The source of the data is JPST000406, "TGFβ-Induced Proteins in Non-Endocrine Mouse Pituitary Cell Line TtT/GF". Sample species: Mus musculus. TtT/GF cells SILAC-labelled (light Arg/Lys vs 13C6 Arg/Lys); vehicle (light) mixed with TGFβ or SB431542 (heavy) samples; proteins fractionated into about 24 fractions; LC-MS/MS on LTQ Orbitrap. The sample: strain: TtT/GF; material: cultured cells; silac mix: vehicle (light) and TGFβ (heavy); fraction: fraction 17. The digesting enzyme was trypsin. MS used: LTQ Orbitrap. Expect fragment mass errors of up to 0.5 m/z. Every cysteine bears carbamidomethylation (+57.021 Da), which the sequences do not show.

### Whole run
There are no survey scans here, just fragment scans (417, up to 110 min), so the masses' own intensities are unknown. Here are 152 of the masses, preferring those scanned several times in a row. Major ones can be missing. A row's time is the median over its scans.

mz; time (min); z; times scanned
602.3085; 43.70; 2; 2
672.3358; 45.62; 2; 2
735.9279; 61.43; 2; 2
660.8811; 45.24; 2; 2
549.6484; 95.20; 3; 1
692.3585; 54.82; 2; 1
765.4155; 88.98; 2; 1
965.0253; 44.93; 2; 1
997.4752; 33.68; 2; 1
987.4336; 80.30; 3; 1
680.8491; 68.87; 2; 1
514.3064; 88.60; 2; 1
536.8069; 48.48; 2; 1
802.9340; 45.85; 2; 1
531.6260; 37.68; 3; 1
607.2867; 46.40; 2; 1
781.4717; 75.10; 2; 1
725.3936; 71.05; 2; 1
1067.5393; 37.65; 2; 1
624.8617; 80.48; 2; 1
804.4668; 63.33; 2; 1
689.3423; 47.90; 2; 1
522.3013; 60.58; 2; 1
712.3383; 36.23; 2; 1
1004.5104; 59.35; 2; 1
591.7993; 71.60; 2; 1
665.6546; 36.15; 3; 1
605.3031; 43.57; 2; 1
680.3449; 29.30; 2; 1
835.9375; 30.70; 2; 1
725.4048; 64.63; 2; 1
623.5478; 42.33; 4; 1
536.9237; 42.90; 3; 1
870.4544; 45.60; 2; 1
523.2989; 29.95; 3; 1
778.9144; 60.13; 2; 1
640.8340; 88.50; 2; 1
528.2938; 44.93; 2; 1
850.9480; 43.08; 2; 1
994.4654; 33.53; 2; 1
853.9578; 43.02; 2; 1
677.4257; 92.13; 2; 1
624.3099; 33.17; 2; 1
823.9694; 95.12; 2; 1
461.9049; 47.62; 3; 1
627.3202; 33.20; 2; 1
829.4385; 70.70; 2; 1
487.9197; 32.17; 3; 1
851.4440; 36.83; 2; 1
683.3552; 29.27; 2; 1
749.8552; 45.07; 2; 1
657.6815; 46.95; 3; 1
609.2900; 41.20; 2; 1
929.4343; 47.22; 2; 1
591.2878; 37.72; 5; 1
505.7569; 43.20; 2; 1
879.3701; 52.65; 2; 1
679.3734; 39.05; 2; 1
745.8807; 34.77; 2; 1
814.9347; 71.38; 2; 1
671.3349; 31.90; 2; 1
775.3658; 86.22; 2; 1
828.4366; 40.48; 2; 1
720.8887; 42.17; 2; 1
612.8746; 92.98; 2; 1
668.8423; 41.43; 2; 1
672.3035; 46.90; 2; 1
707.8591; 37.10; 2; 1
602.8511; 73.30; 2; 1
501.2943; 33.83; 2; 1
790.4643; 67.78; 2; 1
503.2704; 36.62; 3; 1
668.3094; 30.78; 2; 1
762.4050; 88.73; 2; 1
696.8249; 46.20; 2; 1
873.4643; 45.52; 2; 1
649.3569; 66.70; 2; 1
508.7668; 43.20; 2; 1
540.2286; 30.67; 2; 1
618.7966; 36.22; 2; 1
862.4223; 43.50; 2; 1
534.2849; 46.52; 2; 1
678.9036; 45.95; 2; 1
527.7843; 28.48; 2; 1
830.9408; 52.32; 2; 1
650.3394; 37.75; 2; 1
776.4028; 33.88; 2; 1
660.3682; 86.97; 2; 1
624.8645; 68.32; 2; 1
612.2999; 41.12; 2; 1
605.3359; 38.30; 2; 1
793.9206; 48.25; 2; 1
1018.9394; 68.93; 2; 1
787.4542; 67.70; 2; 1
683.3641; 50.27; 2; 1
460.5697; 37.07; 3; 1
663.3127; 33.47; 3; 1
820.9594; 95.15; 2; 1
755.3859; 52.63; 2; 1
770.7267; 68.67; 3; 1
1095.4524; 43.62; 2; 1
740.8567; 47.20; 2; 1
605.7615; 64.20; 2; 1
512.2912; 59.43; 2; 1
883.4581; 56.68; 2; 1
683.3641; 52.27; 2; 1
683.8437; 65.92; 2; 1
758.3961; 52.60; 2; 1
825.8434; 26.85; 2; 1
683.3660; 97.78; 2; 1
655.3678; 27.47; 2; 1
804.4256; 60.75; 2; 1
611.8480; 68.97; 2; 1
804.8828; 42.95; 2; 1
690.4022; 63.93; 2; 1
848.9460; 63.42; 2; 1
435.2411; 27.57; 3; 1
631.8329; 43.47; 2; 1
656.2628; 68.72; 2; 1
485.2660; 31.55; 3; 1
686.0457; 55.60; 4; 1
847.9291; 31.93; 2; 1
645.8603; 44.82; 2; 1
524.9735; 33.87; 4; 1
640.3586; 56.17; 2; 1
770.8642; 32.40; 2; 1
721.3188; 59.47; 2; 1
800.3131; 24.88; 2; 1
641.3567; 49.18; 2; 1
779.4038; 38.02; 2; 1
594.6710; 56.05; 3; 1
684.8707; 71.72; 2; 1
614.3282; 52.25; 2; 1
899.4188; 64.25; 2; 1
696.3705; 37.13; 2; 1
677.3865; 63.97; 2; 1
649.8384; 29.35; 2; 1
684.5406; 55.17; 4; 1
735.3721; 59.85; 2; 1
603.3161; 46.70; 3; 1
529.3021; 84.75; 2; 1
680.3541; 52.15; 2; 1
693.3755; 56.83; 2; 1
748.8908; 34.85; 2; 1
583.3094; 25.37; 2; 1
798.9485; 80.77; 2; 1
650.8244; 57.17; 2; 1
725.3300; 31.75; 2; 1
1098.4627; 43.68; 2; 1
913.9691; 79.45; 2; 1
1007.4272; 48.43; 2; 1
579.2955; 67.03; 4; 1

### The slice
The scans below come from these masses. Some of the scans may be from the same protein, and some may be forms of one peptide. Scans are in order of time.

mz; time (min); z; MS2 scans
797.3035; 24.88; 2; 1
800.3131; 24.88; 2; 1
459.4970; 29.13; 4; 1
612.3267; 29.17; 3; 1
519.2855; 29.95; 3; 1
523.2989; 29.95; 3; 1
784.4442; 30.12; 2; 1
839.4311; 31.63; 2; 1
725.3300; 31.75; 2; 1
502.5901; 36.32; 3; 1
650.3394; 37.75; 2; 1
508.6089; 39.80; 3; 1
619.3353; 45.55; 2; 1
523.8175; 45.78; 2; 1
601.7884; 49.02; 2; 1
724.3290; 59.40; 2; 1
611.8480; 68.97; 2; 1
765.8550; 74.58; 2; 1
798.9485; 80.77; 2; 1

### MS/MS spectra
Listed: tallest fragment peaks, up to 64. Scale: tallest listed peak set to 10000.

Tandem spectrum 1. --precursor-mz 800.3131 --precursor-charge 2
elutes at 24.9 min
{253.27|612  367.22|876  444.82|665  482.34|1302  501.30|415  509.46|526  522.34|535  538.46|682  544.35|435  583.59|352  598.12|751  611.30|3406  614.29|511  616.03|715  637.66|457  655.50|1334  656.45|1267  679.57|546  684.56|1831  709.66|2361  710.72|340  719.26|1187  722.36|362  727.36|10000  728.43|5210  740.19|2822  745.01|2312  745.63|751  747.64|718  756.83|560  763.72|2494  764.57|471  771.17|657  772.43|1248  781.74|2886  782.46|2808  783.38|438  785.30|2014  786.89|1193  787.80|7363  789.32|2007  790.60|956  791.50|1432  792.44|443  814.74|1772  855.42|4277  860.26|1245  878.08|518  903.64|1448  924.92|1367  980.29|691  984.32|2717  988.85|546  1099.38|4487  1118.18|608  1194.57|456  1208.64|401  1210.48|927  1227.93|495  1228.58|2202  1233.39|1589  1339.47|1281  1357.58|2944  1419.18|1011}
Annotated peaks:
y3 367.22
y4 482.34
y5 611.30
y6 740.19
y7 855.42
y8 984.32
y9 1099.38
y10 1228.58
y11 1357.58
b4 501.30
b7 860.26
b10 1233.39
y6-H2O 722.36
y10-H2O 1210.48
y11-H2O 1339.47
b5-H2O 598.12
b6-H2O 727.36
parent-H2O++ 791.50
b6-H2O iso1 728.43
Call: LEEEDEDEEDGER[Label:13C(6)]
Match probability: 99%
Other contenders: -

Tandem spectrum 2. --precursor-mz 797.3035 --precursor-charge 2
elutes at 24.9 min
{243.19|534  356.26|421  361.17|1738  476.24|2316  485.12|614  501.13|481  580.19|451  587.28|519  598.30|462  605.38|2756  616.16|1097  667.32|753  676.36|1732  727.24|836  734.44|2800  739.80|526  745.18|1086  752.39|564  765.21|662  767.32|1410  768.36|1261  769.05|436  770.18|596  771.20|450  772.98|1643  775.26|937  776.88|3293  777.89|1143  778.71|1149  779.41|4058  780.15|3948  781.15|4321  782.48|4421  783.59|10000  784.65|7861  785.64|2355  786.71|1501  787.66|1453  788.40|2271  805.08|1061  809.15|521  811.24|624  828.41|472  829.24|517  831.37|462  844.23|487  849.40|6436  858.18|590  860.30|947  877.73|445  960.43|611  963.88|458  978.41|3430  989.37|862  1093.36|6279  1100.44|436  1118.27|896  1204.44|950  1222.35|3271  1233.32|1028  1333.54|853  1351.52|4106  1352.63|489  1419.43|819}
Against scan 1, the neutral mass is about 6.02 Da lighter. The peaks in common include that scan's b4, b7 and b10. Moved by the same mass: scan 1's y3 to 361.17, y4 to 476.24, y5 to 605.38, y6 to 734.44, y7 to 849.40.
Annotated peaks:
y3 361.17
y4 476.24
y5 605.38
y6 734.44
y7 849.40
y8 978.41
y9 1093.36
y10 1222.35
y11 1351.52
y11++ 676.36
b2 243.19
b4 501.13
b5 616.16
b6 745.18
b7 860.30
b8 989.37
b9 1118.27
b10 1233.32
b12 1419.43
y5-H2O 587.28
y7-H2O 831.37
y8-H2O 960.43
y10-H2O 1204.44
y11-H2O 1333.54
y11-H2O++ 667.32
b5-H2O 598.30
b6-H2O 727.24
b9-H2O 1100.44
parent-H2O++ 788.40
y11 iso1 1352.63
Call: LEEEDEDEEDGER
Match probability: 99%
Other contenders: -

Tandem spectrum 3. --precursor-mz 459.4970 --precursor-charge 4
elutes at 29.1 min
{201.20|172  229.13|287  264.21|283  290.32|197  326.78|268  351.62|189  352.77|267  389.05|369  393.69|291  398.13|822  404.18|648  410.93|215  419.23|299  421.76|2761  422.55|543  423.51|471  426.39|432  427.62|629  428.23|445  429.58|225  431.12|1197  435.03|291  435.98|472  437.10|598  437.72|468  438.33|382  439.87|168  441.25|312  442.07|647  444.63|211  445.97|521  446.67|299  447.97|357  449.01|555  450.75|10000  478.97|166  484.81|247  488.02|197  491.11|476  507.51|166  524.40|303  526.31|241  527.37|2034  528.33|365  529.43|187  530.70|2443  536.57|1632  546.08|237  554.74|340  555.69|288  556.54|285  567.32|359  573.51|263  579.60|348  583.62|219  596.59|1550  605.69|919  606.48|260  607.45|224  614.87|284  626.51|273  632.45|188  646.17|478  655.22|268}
Annotated peaks:
y3 426.39
y4 527.37
y5 626.51
y15+++ 536.57
b2 229.13
b12++ 605.69
b12-H2O++ 596.59
y4 iso1 528.33
Call: VEHGALVHHAGTVTCLK[Label:13C(6)]
Match probability: 99%
Other contenders: -

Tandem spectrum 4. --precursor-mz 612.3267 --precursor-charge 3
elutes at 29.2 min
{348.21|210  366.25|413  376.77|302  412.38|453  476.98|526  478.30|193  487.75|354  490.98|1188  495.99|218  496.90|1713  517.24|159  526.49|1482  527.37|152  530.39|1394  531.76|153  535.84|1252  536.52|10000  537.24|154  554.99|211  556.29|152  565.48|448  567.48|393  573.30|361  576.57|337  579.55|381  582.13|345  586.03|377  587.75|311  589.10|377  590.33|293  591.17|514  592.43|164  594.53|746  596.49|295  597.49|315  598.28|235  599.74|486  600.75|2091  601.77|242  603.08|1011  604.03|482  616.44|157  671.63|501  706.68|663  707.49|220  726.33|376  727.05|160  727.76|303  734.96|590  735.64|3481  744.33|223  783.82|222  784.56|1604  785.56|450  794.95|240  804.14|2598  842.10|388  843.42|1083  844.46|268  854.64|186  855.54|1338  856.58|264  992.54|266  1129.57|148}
Annotated peaks:
y7 784.56
y8 855.54
y9 992.54
y9++ 496.90
y10 1129.57
y10++ 565.48
y12++ 671.63
y14++ 735.64
y15++ 804.14
y15+++ 536.52
b3 366.25
b8 843.42
b10++ 526.49
b11++ 554.99
b16++ 842.10
b3-H2O 348.21
b9++ or y14+++ 490.98
b8 iso1 844.46
y8 iso1 856.58
Call: VEHGALVHHAGTVTCLK[Label:13C(6)]
Match probability: 99%
Other contenders: -

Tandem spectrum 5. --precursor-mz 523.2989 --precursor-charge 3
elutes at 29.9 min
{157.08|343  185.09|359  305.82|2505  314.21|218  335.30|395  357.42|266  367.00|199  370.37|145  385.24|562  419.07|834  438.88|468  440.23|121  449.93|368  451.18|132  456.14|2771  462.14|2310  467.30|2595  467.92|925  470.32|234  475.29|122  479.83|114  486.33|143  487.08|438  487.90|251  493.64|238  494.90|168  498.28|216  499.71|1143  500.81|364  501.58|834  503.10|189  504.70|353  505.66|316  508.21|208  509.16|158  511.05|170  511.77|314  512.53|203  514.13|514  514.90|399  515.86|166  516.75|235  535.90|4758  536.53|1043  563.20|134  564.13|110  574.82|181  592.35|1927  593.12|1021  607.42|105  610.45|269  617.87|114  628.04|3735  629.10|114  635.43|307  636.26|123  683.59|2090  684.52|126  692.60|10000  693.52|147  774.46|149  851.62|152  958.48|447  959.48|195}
Annotated peaks:
y3 335.30
y5 610.45
y5++ 305.82
y7++ 438.88
y8++ 467.30
y9++ 535.90
y11++ 628.04
y11+++ 419.07
y12++ 692.60
y12+++ 462.14
y13+++ 499.71
b2 185.09
b3 314.21
b4 385.24
b5 498.28
b6 635.43
b9 958.48
b10++ 536.53
y12-H2O++ 683.59
y12-H2O+++ 456.14
a2 157.08
y10++ or y5-H2O 592.35
b6 iso1 636.26
b9 iso1 959.48
Call: AIEALHGHELR[Label:13C(6)]PGR[Label:13C(6)]
Match probability: 99%
Other contenders: -

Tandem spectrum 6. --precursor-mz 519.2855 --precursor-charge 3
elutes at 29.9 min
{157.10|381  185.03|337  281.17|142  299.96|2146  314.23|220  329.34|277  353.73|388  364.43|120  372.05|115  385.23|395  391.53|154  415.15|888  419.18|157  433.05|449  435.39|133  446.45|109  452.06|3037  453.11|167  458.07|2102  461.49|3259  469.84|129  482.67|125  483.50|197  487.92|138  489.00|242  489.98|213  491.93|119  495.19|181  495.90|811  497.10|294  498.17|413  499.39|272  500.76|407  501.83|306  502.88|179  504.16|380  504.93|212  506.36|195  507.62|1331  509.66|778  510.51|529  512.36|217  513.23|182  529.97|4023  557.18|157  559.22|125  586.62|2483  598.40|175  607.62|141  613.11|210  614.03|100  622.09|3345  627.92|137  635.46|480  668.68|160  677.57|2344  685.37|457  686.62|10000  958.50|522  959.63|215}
Compared with scan 5, the neutral mass is about 12.04 Da lighter. The peaks in common include that scan's b2, b3, b4, b5, b6 and b9. Shifted by that mass, divided by the ion's charge: that scan's y5++ to 299.96, y7++ to 433.05, y8++ to 461.49, y9++ to 529.97, y11++ to 622.09.
Annotated peaks:
y3 329.34
y5++ 299.96
y7++ 433.05
y8++ 461.49
y9++ 529.97
y9+++ 353.73
y10++ 586.62
y11++ 622.09
y12++ 686.62
y12+++ 458.07
y13+++ 495.90
b2 185.03
b3 314.23
b4 385.23
b5 498.17
b6 635.46
b9 958.50
y12-H2O++ 677.57
b8++ or y11+++ 415.15
b9 iso1 959.63
Call: AIEALHGHELRPGR
Match probability: 99%
Other contenders: -

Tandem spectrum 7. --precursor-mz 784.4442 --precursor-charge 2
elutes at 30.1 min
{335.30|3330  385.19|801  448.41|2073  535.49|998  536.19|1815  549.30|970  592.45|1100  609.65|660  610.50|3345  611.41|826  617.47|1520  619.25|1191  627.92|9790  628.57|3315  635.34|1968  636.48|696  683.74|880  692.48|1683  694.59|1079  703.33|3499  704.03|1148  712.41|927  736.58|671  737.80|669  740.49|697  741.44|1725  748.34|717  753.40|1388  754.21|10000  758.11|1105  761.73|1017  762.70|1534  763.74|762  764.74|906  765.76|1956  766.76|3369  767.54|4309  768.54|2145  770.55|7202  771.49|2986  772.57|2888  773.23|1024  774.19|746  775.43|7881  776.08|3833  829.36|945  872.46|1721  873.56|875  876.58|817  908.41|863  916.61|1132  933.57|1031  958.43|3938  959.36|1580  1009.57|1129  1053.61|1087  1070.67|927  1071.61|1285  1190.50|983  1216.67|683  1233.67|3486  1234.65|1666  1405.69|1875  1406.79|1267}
Same neutral mass as scan 5, at another charge and at about the same time. Recurring here: that scan's b4, b6, b9, y3, y5 and y11++.
Annotated peaks:
y3 335.30
y5 610.50
y7 876.58
y8 933.57
y9 1070.67
y11++ 627.92
b4 385.19
b6 635.34
b7 692.48
b8 829.36
b9 958.43
b10 1071.61
b11 1233.67
b13++ 694.59
y8-NH3 916.61
b11-NH3 1216.67
y5-H2O or y10++ 592.45
b6-H2O or b11++ 617.47
b10-H2O or y9-NH3 1053.61
parent-H2O++ 775.43
y5 iso1 611.41
b6 iso1 636.48
b9 iso1 959.36
b11 iso1 1234.65
Call: AIEALHGHELR[Label:13C(6)]PGR[Label:13C(6)]
Match probability: 99%
Other contenders: -

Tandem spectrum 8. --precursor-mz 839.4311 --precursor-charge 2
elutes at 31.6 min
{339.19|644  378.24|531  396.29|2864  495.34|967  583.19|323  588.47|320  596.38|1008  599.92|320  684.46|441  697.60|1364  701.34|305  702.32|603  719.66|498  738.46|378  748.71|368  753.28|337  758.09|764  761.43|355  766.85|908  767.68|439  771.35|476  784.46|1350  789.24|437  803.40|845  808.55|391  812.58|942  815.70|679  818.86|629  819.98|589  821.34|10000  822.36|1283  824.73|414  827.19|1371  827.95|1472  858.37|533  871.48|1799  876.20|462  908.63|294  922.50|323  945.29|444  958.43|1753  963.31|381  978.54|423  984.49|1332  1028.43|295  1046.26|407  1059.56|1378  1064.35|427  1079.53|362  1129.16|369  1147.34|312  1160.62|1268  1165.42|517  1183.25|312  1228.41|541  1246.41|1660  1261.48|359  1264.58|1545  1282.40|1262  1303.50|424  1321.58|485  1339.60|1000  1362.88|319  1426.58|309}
Annotated peaks:
y3 339.19
y4 396.29
y5 495.34
y6 596.38
y7 697.60
y8 784.46
y9 871.48
y10 958.43
y11 1059.56
y12 1160.62
y15++ 738.46
b14 1339.60
b15 1426.58
y4-H2O 378.24
b7-H2O 702.32
b13-H2O 1264.58
b14-H2O 1321.58
Call: TTITTTTSSSTTVGSAR[Label:13C(6)]
Match probability: 99%
Other contenders: -

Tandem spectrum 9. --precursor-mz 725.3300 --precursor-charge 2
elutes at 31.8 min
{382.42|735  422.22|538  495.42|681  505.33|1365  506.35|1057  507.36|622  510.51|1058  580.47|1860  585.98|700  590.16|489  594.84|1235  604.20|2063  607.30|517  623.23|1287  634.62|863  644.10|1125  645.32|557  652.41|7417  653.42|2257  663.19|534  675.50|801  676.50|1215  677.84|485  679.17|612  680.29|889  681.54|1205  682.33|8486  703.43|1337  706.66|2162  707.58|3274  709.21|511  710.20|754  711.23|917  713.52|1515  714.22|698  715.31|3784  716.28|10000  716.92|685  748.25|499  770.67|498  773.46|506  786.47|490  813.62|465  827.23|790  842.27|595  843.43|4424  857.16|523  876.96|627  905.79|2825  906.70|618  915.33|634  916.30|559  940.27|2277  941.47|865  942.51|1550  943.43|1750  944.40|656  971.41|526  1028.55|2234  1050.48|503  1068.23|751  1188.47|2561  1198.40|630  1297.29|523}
Annotated peaks:
y5 495.42
y6 623.23
y7 786.47
y8 843.43
y9 971.41
y10 1028.55
y11 1188.47
y11++ 594.84
b5 607.30
b7 827.23
b9 1068.23
b12 1297.29
b5-NH3 590.16
b9-H2O 1050.48
a11 1198.40
parent-H2O++ 716.28
Call: CTCGQGYQLSAAK[Label:13C(6)]
Match probability: 99%
Other contenders: -

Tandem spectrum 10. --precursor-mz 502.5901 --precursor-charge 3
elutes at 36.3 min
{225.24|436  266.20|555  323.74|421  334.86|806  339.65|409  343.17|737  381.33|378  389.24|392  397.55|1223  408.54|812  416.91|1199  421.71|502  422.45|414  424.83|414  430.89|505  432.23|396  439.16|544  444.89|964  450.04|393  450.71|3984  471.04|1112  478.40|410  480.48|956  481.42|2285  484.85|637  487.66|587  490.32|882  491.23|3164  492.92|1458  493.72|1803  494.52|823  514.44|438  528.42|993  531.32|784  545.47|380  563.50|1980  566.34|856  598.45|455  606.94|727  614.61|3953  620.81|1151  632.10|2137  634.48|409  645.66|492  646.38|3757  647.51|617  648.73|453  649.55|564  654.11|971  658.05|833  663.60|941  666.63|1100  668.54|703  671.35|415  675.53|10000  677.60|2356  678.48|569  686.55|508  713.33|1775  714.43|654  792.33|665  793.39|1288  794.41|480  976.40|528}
Annotated peaks:
y4 531.32
y5 646.38
y6 793.39
y6++ 397.55
y7++ 471.04
y9++ 563.50
y10++ 632.10
y11++ 675.53
y11+++ 450.71
b4 381.33
b6 566.34
b7 713.33
b8++ 430.89
b11++ 620.81
b12++ 677.60
y5 iso1 647.51
b7 iso1 714.43
y6 iso1 794.41
Call: GVSHGQFFDQHLK[Label:13C(6)]
Match probability: 99%
Other contenders: -

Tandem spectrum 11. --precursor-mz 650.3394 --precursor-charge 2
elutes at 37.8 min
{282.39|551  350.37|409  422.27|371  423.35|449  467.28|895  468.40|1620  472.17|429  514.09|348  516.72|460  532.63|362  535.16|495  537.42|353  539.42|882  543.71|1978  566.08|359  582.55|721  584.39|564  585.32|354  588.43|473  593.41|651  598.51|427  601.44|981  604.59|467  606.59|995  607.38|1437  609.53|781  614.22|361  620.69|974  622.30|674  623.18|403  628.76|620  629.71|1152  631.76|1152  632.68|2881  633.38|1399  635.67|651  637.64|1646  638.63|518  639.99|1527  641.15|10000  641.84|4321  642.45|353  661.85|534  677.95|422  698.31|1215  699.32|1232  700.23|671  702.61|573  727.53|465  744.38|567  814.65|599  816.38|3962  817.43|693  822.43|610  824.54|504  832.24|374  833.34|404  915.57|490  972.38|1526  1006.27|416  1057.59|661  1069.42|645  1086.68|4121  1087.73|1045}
Annotated peaks:
y2 282.39
y4 468.40
y5 539.42
y6 702.61
y7 816.38
y8 915.57
y10 1086.68
y11++ 593.41
b6 598.51
b5-NH3 467.28
b7-NH3 744.38
parent-H2O++ 641.15
y7 iso1 817.43
y10 iso1 1087.73
Call: NVNGVNYASVTR[Label:13C(6)]
Match probability: 99%
Other contenders: -

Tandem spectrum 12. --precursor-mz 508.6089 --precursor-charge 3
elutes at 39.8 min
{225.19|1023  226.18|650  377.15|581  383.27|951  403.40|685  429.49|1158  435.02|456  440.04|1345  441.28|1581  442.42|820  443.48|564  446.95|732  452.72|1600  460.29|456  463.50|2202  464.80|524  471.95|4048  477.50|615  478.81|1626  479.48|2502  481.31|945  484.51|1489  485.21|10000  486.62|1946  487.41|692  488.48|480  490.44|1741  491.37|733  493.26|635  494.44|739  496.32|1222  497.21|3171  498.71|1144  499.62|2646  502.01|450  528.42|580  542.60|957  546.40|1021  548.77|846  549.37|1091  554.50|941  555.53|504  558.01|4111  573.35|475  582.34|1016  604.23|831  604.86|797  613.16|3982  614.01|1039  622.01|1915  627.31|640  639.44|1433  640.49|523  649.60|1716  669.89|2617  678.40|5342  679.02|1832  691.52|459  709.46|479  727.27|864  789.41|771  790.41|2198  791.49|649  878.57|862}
Annotated peaks:
y3 441.28
y4 554.50
y5 691.52
y6++ 403.40
y7++ 471.95
y9++ 558.01
y10++ 622.01
y11++ 678.40
y11+++ 452.72
y12++ 727.27
y12+++ 485.21
b6 582.34
b10++ 542.60
Call: APLQGDHNHLFIR[Label:13C(6)]
Match probability: 99%
Other contenders: -

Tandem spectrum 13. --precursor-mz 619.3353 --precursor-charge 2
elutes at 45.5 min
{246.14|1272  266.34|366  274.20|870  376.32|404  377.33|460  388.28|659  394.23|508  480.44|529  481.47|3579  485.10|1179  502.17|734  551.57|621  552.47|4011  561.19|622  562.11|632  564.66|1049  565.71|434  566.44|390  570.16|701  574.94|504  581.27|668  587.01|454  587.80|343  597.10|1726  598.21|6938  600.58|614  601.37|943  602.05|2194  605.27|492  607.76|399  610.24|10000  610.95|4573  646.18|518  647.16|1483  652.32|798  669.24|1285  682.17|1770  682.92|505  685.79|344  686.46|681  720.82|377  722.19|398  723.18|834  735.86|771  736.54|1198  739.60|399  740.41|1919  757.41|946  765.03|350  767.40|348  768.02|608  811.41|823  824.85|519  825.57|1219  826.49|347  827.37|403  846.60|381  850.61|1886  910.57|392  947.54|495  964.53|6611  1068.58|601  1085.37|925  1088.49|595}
Annotated peaks:
y2 266.34
y3 394.23
y4 481.47
y5 552.47
y7 736.54
y8 850.61
y9 964.53
b2 274.20
b3 388.28
b4 502.17
b6 686.46
b7 757.41
y3-H2O 376.32
y3-NH3 377.33
y9-NH3 947.54
b4-NH3 485.10
b7-NH3 740.41
b8-NH3 827.37
b10-NH3 1068.58
a2 246.14
parent-H2O++ 610.24
Call: CLNNLAASQLK[Label:13C(6)]
Match probability: 99%
Other contenders: -

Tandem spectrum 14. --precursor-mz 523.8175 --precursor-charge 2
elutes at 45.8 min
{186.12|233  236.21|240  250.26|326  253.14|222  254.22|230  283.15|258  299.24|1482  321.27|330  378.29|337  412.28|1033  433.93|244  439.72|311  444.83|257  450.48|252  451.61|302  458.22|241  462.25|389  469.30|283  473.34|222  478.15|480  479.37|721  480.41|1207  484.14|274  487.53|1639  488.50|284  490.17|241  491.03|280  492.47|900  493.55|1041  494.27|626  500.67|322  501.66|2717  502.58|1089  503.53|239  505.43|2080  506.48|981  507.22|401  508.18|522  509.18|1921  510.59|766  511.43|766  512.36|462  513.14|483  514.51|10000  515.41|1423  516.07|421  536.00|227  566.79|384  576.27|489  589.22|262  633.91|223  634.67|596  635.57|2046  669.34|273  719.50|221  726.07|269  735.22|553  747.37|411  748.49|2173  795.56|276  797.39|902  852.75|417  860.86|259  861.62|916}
Annotated peaks:
y2 250.26
y3 321.27
y4 378.29
y5 479.37
y7 635.57
y8 748.49
y9 861.62
b2 186.12
b3 299.24
b4 412.28
b5 469.30
b9 797.39
parent-H2O++ 514.51
Call: NALLGVTGAPK[Label:13C(6)]
Match probability: 98%
Other contenders: -

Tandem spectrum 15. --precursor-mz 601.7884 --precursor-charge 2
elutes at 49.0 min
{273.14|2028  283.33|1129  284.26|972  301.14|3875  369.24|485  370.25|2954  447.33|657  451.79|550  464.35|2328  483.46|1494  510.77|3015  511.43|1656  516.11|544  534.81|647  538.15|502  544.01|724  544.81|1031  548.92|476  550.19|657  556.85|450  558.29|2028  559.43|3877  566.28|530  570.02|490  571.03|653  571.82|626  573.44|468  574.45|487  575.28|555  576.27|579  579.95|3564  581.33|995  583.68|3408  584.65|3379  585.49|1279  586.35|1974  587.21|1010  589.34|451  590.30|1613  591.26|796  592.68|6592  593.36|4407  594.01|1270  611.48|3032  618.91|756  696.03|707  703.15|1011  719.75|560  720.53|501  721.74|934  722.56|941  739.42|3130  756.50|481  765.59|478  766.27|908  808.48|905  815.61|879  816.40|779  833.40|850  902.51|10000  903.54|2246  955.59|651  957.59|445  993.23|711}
Annotated peaks:
y3 370.25
y4 483.46
y6 611.48
y7 739.42
y8 902.51
y8++ 451.79
y9++ 544.81
b2 301.14
b3 464.35
b7 833.40
b2-H2O 283.33
b3-NH3 447.33
b4-H2O 574.45
b4-NH3 575.28
b7-H2O 815.61
a2 273.14
parent-H2O++ 592.68
y8 iso1 903.54
Call: NWYQGAICGK[Label:13C(6)]
Match probability: 99%
Other contenders: -

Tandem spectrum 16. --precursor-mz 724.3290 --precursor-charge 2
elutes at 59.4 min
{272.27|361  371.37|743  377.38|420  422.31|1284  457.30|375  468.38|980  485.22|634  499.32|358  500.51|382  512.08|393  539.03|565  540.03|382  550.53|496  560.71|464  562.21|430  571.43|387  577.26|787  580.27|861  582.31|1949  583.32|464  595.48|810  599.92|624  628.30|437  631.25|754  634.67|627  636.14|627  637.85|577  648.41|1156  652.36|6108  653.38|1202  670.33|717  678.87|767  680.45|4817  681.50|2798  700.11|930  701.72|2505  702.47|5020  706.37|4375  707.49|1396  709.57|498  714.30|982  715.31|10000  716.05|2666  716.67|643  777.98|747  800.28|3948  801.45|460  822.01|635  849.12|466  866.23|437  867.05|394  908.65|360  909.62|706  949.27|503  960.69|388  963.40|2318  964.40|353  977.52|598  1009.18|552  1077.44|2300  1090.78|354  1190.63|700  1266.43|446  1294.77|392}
Annotated peaks:
y4 422.31
y5 582.31
y7 800.28
y8 963.40
y9 1077.44
y10 1190.63
b3 371.37
b4 485.22
b5 648.41
b7 866.23
b4-NH3 468.38
b5-NH3 631.25
a4 457.30
parent-H2O++ 715.31
y5 iso1 583.32
y7 iso1 801.45
y8 iso1 964.40
Call: CPLNYFACPSGR[Label:13C(6)]
Match probability: 99%
Other contenders: -

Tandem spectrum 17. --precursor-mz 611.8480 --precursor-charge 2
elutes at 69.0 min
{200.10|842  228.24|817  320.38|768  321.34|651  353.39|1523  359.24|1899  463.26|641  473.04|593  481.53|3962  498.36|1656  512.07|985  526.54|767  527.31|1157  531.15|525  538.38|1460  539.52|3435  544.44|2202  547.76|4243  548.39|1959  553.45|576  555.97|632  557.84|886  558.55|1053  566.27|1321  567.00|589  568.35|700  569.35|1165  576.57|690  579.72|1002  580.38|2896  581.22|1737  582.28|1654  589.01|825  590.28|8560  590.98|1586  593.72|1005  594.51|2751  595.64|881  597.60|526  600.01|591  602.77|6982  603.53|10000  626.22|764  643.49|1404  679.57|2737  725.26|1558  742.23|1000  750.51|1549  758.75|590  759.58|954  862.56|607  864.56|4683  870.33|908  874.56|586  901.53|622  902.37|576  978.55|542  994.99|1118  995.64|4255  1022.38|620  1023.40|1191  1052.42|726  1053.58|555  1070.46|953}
Annotated peaks:
y3 353.39
y4 481.53
y5 580.38
y6 679.57
y7 750.51
y8 864.56
y9 995.64
y9++ 498.36
b2 228.24
b3 359.24
b5 544.44
b6 643.49
y4-H2O 463.26
y9-NH3 978.55
b5-H2O 526.54
b5-NH3 527.31
a2 200.10
parent-H2O++ 602.77
Call: NLMNAVVQTVK[Label:13C(6)]
Match probability: 99%
Other contenders: -

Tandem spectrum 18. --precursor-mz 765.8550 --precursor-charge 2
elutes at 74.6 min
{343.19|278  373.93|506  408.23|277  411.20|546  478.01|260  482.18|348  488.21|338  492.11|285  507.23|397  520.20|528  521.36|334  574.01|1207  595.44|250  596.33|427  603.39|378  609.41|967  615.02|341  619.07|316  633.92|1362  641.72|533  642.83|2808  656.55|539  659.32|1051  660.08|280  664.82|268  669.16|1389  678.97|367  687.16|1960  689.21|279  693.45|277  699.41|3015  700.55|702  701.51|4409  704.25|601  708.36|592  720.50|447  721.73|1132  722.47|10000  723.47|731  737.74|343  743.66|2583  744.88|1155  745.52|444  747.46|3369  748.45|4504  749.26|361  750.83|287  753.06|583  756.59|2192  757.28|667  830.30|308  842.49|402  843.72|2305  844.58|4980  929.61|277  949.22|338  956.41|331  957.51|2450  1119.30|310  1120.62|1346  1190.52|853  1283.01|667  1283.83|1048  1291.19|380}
Annotated peaks:
y6 747.46
y7 844.58
y8 957.51
y9 1120.62
y10 1283.83
y10++ 642.83
y11++ 722.47
b3 411.20
b4 574.01
b5 687.16
b9 1190.52
b5-H2O 669.16
a5 659.32
Call: SCYYLPCFVTSK[Label:13C(6)]
Match probability: 99%
Other contenders: -

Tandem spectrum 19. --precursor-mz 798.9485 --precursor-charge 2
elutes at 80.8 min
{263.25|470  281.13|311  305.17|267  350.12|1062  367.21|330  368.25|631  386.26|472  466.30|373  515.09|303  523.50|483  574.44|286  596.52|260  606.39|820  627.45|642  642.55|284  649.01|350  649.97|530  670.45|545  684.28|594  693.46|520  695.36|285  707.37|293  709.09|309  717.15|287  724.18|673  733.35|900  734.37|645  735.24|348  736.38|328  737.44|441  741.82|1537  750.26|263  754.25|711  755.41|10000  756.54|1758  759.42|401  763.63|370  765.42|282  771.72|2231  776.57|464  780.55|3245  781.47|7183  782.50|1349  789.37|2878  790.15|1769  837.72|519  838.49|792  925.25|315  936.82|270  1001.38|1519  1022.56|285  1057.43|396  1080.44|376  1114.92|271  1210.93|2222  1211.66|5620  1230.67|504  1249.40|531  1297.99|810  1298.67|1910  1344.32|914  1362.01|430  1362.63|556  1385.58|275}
Annotated peaks:
y3 367.21
y4 466.30
y7 737.44
y8 838.49
y9 1001.38
y11 1211.66
y11++ 606.39
y12 1298.67
y12++ 649.97
y13 1385.58
y13++ 693.46
y14++ 741.82
b4 386.26
b7 759.42
b12 1230.67
y3-NH3 350.12
b3-H2O 281.13
b4-H2O 368.25
b10-NH3 1057.43
y14-H2O++ or y14-NH3++ 733.35
Call: NPSSPLYTTLGVITK[Label:13C(6)]
Match probability: 99%
Other contenders: -

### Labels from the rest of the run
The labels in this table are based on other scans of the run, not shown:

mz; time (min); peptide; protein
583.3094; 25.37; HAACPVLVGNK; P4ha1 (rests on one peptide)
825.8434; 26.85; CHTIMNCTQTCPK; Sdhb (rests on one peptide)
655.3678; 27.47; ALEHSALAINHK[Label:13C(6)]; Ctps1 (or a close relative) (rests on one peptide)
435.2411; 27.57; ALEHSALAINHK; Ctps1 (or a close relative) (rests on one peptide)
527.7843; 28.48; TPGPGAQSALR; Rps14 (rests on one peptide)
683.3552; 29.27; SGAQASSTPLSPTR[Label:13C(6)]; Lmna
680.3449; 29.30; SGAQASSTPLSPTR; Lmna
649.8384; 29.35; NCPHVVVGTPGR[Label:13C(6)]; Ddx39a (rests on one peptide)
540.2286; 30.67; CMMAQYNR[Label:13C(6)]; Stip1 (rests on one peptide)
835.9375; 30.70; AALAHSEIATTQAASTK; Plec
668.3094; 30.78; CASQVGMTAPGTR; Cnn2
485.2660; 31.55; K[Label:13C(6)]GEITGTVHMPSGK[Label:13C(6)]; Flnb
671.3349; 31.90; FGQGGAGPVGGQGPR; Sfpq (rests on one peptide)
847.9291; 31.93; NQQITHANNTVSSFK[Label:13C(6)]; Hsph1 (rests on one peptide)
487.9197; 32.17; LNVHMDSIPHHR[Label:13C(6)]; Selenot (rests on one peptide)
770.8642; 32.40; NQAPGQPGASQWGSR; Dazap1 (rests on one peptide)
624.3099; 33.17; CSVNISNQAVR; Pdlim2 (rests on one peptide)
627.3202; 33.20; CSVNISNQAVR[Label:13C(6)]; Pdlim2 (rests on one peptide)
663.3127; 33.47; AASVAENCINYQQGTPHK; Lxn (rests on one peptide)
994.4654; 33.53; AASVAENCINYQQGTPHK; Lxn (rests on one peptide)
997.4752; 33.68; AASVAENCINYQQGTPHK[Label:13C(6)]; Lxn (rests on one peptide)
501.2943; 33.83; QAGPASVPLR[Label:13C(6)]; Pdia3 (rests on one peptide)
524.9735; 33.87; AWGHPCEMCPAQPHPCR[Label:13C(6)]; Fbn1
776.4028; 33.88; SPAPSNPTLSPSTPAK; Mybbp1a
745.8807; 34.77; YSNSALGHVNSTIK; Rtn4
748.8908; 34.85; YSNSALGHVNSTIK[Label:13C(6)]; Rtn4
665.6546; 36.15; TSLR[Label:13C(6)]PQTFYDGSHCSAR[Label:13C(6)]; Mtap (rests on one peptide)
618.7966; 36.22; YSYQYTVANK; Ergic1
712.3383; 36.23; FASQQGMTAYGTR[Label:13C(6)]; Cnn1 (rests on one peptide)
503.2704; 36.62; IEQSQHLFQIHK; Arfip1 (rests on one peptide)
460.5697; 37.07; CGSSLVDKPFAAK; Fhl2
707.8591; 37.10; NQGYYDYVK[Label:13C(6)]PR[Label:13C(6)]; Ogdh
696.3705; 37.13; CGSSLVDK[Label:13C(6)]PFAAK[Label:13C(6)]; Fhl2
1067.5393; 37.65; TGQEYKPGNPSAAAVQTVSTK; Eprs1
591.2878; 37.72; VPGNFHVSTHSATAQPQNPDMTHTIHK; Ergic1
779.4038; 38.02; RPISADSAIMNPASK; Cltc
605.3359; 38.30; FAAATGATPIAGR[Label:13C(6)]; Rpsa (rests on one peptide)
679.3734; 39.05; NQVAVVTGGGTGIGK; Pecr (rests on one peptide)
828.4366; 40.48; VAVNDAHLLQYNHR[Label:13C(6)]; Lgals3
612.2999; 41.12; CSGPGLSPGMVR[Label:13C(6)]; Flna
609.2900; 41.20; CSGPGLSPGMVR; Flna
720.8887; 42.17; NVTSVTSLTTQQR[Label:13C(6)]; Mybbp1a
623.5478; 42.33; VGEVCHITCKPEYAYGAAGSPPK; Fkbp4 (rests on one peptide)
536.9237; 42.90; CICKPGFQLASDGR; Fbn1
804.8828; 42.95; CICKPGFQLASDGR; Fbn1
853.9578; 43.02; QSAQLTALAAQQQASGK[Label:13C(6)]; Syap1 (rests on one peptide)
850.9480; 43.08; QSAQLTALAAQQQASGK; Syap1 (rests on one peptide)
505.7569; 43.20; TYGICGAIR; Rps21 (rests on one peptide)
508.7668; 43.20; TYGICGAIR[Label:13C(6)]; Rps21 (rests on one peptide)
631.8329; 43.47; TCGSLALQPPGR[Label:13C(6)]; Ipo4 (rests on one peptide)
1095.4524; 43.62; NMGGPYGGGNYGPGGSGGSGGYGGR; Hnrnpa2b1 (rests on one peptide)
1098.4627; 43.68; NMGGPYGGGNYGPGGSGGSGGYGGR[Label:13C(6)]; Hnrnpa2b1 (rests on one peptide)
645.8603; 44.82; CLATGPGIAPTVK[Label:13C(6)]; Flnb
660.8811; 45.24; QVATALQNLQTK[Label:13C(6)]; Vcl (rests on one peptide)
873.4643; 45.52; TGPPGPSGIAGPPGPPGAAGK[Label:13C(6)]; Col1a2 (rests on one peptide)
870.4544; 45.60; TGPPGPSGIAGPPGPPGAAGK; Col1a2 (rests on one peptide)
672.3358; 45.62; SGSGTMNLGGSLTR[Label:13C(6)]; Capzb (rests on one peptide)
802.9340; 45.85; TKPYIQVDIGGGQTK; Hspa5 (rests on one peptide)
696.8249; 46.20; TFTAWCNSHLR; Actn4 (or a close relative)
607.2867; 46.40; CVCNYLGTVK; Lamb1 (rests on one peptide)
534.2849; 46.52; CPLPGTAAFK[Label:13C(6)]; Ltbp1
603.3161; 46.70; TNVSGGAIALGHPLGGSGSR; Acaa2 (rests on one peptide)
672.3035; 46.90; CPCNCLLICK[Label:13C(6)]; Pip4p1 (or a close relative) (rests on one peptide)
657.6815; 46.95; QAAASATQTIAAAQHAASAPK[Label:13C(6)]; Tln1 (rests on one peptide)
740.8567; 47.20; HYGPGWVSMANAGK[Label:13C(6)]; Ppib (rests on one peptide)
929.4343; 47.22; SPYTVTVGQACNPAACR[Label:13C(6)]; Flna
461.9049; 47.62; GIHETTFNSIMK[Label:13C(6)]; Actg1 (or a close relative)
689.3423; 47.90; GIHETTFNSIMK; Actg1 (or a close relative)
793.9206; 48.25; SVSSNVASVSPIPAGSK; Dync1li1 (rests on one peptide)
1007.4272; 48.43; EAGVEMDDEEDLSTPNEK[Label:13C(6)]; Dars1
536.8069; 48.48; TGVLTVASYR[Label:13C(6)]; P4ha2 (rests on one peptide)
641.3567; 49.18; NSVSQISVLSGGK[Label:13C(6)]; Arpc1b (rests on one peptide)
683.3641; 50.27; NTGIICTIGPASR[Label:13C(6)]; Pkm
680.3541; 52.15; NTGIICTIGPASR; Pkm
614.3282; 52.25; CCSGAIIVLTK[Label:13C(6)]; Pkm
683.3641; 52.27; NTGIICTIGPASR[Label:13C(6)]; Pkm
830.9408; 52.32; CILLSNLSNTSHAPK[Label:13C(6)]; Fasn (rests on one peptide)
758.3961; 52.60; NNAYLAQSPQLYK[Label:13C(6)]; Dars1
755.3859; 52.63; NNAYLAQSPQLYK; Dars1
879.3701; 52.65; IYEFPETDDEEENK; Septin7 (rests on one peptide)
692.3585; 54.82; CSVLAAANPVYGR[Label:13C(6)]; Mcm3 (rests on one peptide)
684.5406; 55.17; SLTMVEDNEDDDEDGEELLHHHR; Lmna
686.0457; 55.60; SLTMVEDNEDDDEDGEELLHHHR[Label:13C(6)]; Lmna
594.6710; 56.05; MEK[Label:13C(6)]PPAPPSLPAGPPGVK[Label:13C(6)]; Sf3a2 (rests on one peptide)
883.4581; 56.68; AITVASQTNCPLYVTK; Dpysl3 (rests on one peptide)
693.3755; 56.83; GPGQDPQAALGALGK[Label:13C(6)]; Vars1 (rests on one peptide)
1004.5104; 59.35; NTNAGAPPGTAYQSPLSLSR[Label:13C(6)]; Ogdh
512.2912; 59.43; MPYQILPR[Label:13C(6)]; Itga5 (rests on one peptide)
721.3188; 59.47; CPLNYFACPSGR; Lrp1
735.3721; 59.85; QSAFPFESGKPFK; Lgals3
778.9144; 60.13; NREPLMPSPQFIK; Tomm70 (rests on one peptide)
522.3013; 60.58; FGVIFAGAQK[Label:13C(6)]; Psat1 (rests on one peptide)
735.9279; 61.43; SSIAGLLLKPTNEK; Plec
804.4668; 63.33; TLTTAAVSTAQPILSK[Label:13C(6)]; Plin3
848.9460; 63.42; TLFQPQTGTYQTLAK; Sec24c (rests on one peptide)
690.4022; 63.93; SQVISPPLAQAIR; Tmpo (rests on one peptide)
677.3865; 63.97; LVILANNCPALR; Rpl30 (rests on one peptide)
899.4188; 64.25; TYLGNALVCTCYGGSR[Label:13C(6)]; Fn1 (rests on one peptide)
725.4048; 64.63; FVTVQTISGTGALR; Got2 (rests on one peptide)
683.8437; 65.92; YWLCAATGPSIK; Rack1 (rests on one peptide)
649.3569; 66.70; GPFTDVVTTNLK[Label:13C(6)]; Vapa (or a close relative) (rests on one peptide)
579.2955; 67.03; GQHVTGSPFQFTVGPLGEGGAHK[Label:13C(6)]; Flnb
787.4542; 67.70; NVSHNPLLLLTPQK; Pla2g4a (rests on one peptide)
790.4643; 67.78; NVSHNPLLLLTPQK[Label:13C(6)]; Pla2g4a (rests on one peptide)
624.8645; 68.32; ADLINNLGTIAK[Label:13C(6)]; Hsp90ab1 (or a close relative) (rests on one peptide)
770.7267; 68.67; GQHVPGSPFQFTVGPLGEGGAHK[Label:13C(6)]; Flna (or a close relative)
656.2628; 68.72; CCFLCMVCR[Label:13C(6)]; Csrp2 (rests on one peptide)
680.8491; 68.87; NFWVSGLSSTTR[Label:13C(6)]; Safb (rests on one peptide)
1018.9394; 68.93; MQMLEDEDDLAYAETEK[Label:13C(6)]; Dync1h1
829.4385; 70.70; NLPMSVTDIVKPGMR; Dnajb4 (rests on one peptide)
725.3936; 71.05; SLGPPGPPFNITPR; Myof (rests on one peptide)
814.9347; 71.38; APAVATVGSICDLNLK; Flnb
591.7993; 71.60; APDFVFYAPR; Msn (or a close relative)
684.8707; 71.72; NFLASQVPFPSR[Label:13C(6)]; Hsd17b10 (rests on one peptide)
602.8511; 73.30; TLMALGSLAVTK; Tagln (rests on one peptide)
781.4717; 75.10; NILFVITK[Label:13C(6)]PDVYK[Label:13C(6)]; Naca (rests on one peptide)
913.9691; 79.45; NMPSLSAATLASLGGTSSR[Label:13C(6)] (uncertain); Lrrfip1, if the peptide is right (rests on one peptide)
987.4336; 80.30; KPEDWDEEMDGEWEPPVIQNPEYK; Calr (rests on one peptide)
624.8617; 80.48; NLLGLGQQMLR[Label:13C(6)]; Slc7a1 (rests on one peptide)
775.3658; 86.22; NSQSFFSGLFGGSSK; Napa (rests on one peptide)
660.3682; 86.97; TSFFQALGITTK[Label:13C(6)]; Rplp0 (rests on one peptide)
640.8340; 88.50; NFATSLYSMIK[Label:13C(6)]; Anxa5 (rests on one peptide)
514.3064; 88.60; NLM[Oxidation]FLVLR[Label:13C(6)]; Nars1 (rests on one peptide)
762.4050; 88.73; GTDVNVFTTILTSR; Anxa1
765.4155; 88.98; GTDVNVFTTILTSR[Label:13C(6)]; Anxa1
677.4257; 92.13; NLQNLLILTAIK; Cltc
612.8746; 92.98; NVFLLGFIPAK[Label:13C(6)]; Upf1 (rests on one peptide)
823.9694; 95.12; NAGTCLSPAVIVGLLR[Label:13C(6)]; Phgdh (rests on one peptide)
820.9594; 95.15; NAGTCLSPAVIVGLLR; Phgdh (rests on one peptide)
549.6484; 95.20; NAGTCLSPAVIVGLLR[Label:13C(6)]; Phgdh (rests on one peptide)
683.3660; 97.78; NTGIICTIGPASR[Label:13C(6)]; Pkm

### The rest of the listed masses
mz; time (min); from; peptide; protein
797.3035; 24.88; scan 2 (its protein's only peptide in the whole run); LEEEDEDEEDGER; Capn2 (rests on one peptide)
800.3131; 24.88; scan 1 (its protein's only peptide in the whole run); LEEEDEDEEDGER[Label:13C(6)]; Capn2 (rests on one peptide)
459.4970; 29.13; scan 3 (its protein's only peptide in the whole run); VEHGALVHHAGTVTCLK[Label:13C(6)]; Pak1ip1 (rests on one peptide)
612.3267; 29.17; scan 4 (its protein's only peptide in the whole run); VEHGALVHHAGTVTCLK[Label:13C(6)]; Pak1ip1 (rests on one peptide)
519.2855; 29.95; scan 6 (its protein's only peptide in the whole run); AIEALHGHELRPGR; Rbm14 (rests on one peptide)
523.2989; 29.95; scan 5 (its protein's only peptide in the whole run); AIEALHGHELR[Label:13C(6)]PGR[Label:13C(6)]; Rbm14 (rests on one peptide)
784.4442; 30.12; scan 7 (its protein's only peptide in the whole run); AIEALHGHELR[Label:13C(6)]PGR[Label:13C(6)]; Rbm14 (rests on one peptide)
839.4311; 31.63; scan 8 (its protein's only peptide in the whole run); TTITTTTSSSTTVGSAR[Label:13C(6)]; Myadm (rests on one peptide)
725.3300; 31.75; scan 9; CTCGQGYQLSAAK[Label:13C(6)]; Ltbp1
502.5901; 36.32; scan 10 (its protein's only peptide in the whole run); GVSHGQFFDQHLK[Label:13C(6)]; Mgat1 (rests on one peptide)
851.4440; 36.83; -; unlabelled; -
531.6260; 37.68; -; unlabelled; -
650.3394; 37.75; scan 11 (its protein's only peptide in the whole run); NVNGVNYASVTR[Label:13C(6)]; Ctsz (rests on one peptide)
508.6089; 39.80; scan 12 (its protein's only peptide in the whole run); APLQGDHNHLFIR[Label:13C(6)]; Leo1 (rests on one peptide)
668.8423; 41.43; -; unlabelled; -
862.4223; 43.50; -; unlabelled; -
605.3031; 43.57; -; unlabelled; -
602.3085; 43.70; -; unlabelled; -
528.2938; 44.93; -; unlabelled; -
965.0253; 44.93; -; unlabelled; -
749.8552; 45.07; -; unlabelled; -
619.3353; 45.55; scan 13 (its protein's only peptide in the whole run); CLNNLAASQLK[Label:13C(6)]; Fkbp8 (rests on one peptide)
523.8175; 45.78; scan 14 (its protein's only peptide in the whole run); NALLGVTGAPK[Label:13C(6)]; Vcpip1 (rests on one peptide)
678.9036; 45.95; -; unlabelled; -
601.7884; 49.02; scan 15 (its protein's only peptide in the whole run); NWYQGAICGK[Label:13C(6)]; Postn (rests on one peptide)
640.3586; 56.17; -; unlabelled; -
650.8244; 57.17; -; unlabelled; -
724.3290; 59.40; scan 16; CPLNYFACPSGR[Label:13C(6)]; Lrp1
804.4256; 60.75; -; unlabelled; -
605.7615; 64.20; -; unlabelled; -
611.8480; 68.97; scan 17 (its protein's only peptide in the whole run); NLMNAVVQTVK[Label:13C(6)]; Ctnna1 (or a close relative) (rests on one peptide)
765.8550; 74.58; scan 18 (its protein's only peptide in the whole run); SCYYLPCFVTSK[Label:13C(6)]; Timp3 (rests on one peptide)
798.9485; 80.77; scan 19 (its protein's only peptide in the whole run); NPSSPLYTTLGVITK[Label:13C(6)]; Nsa2 (rests on one peptide)
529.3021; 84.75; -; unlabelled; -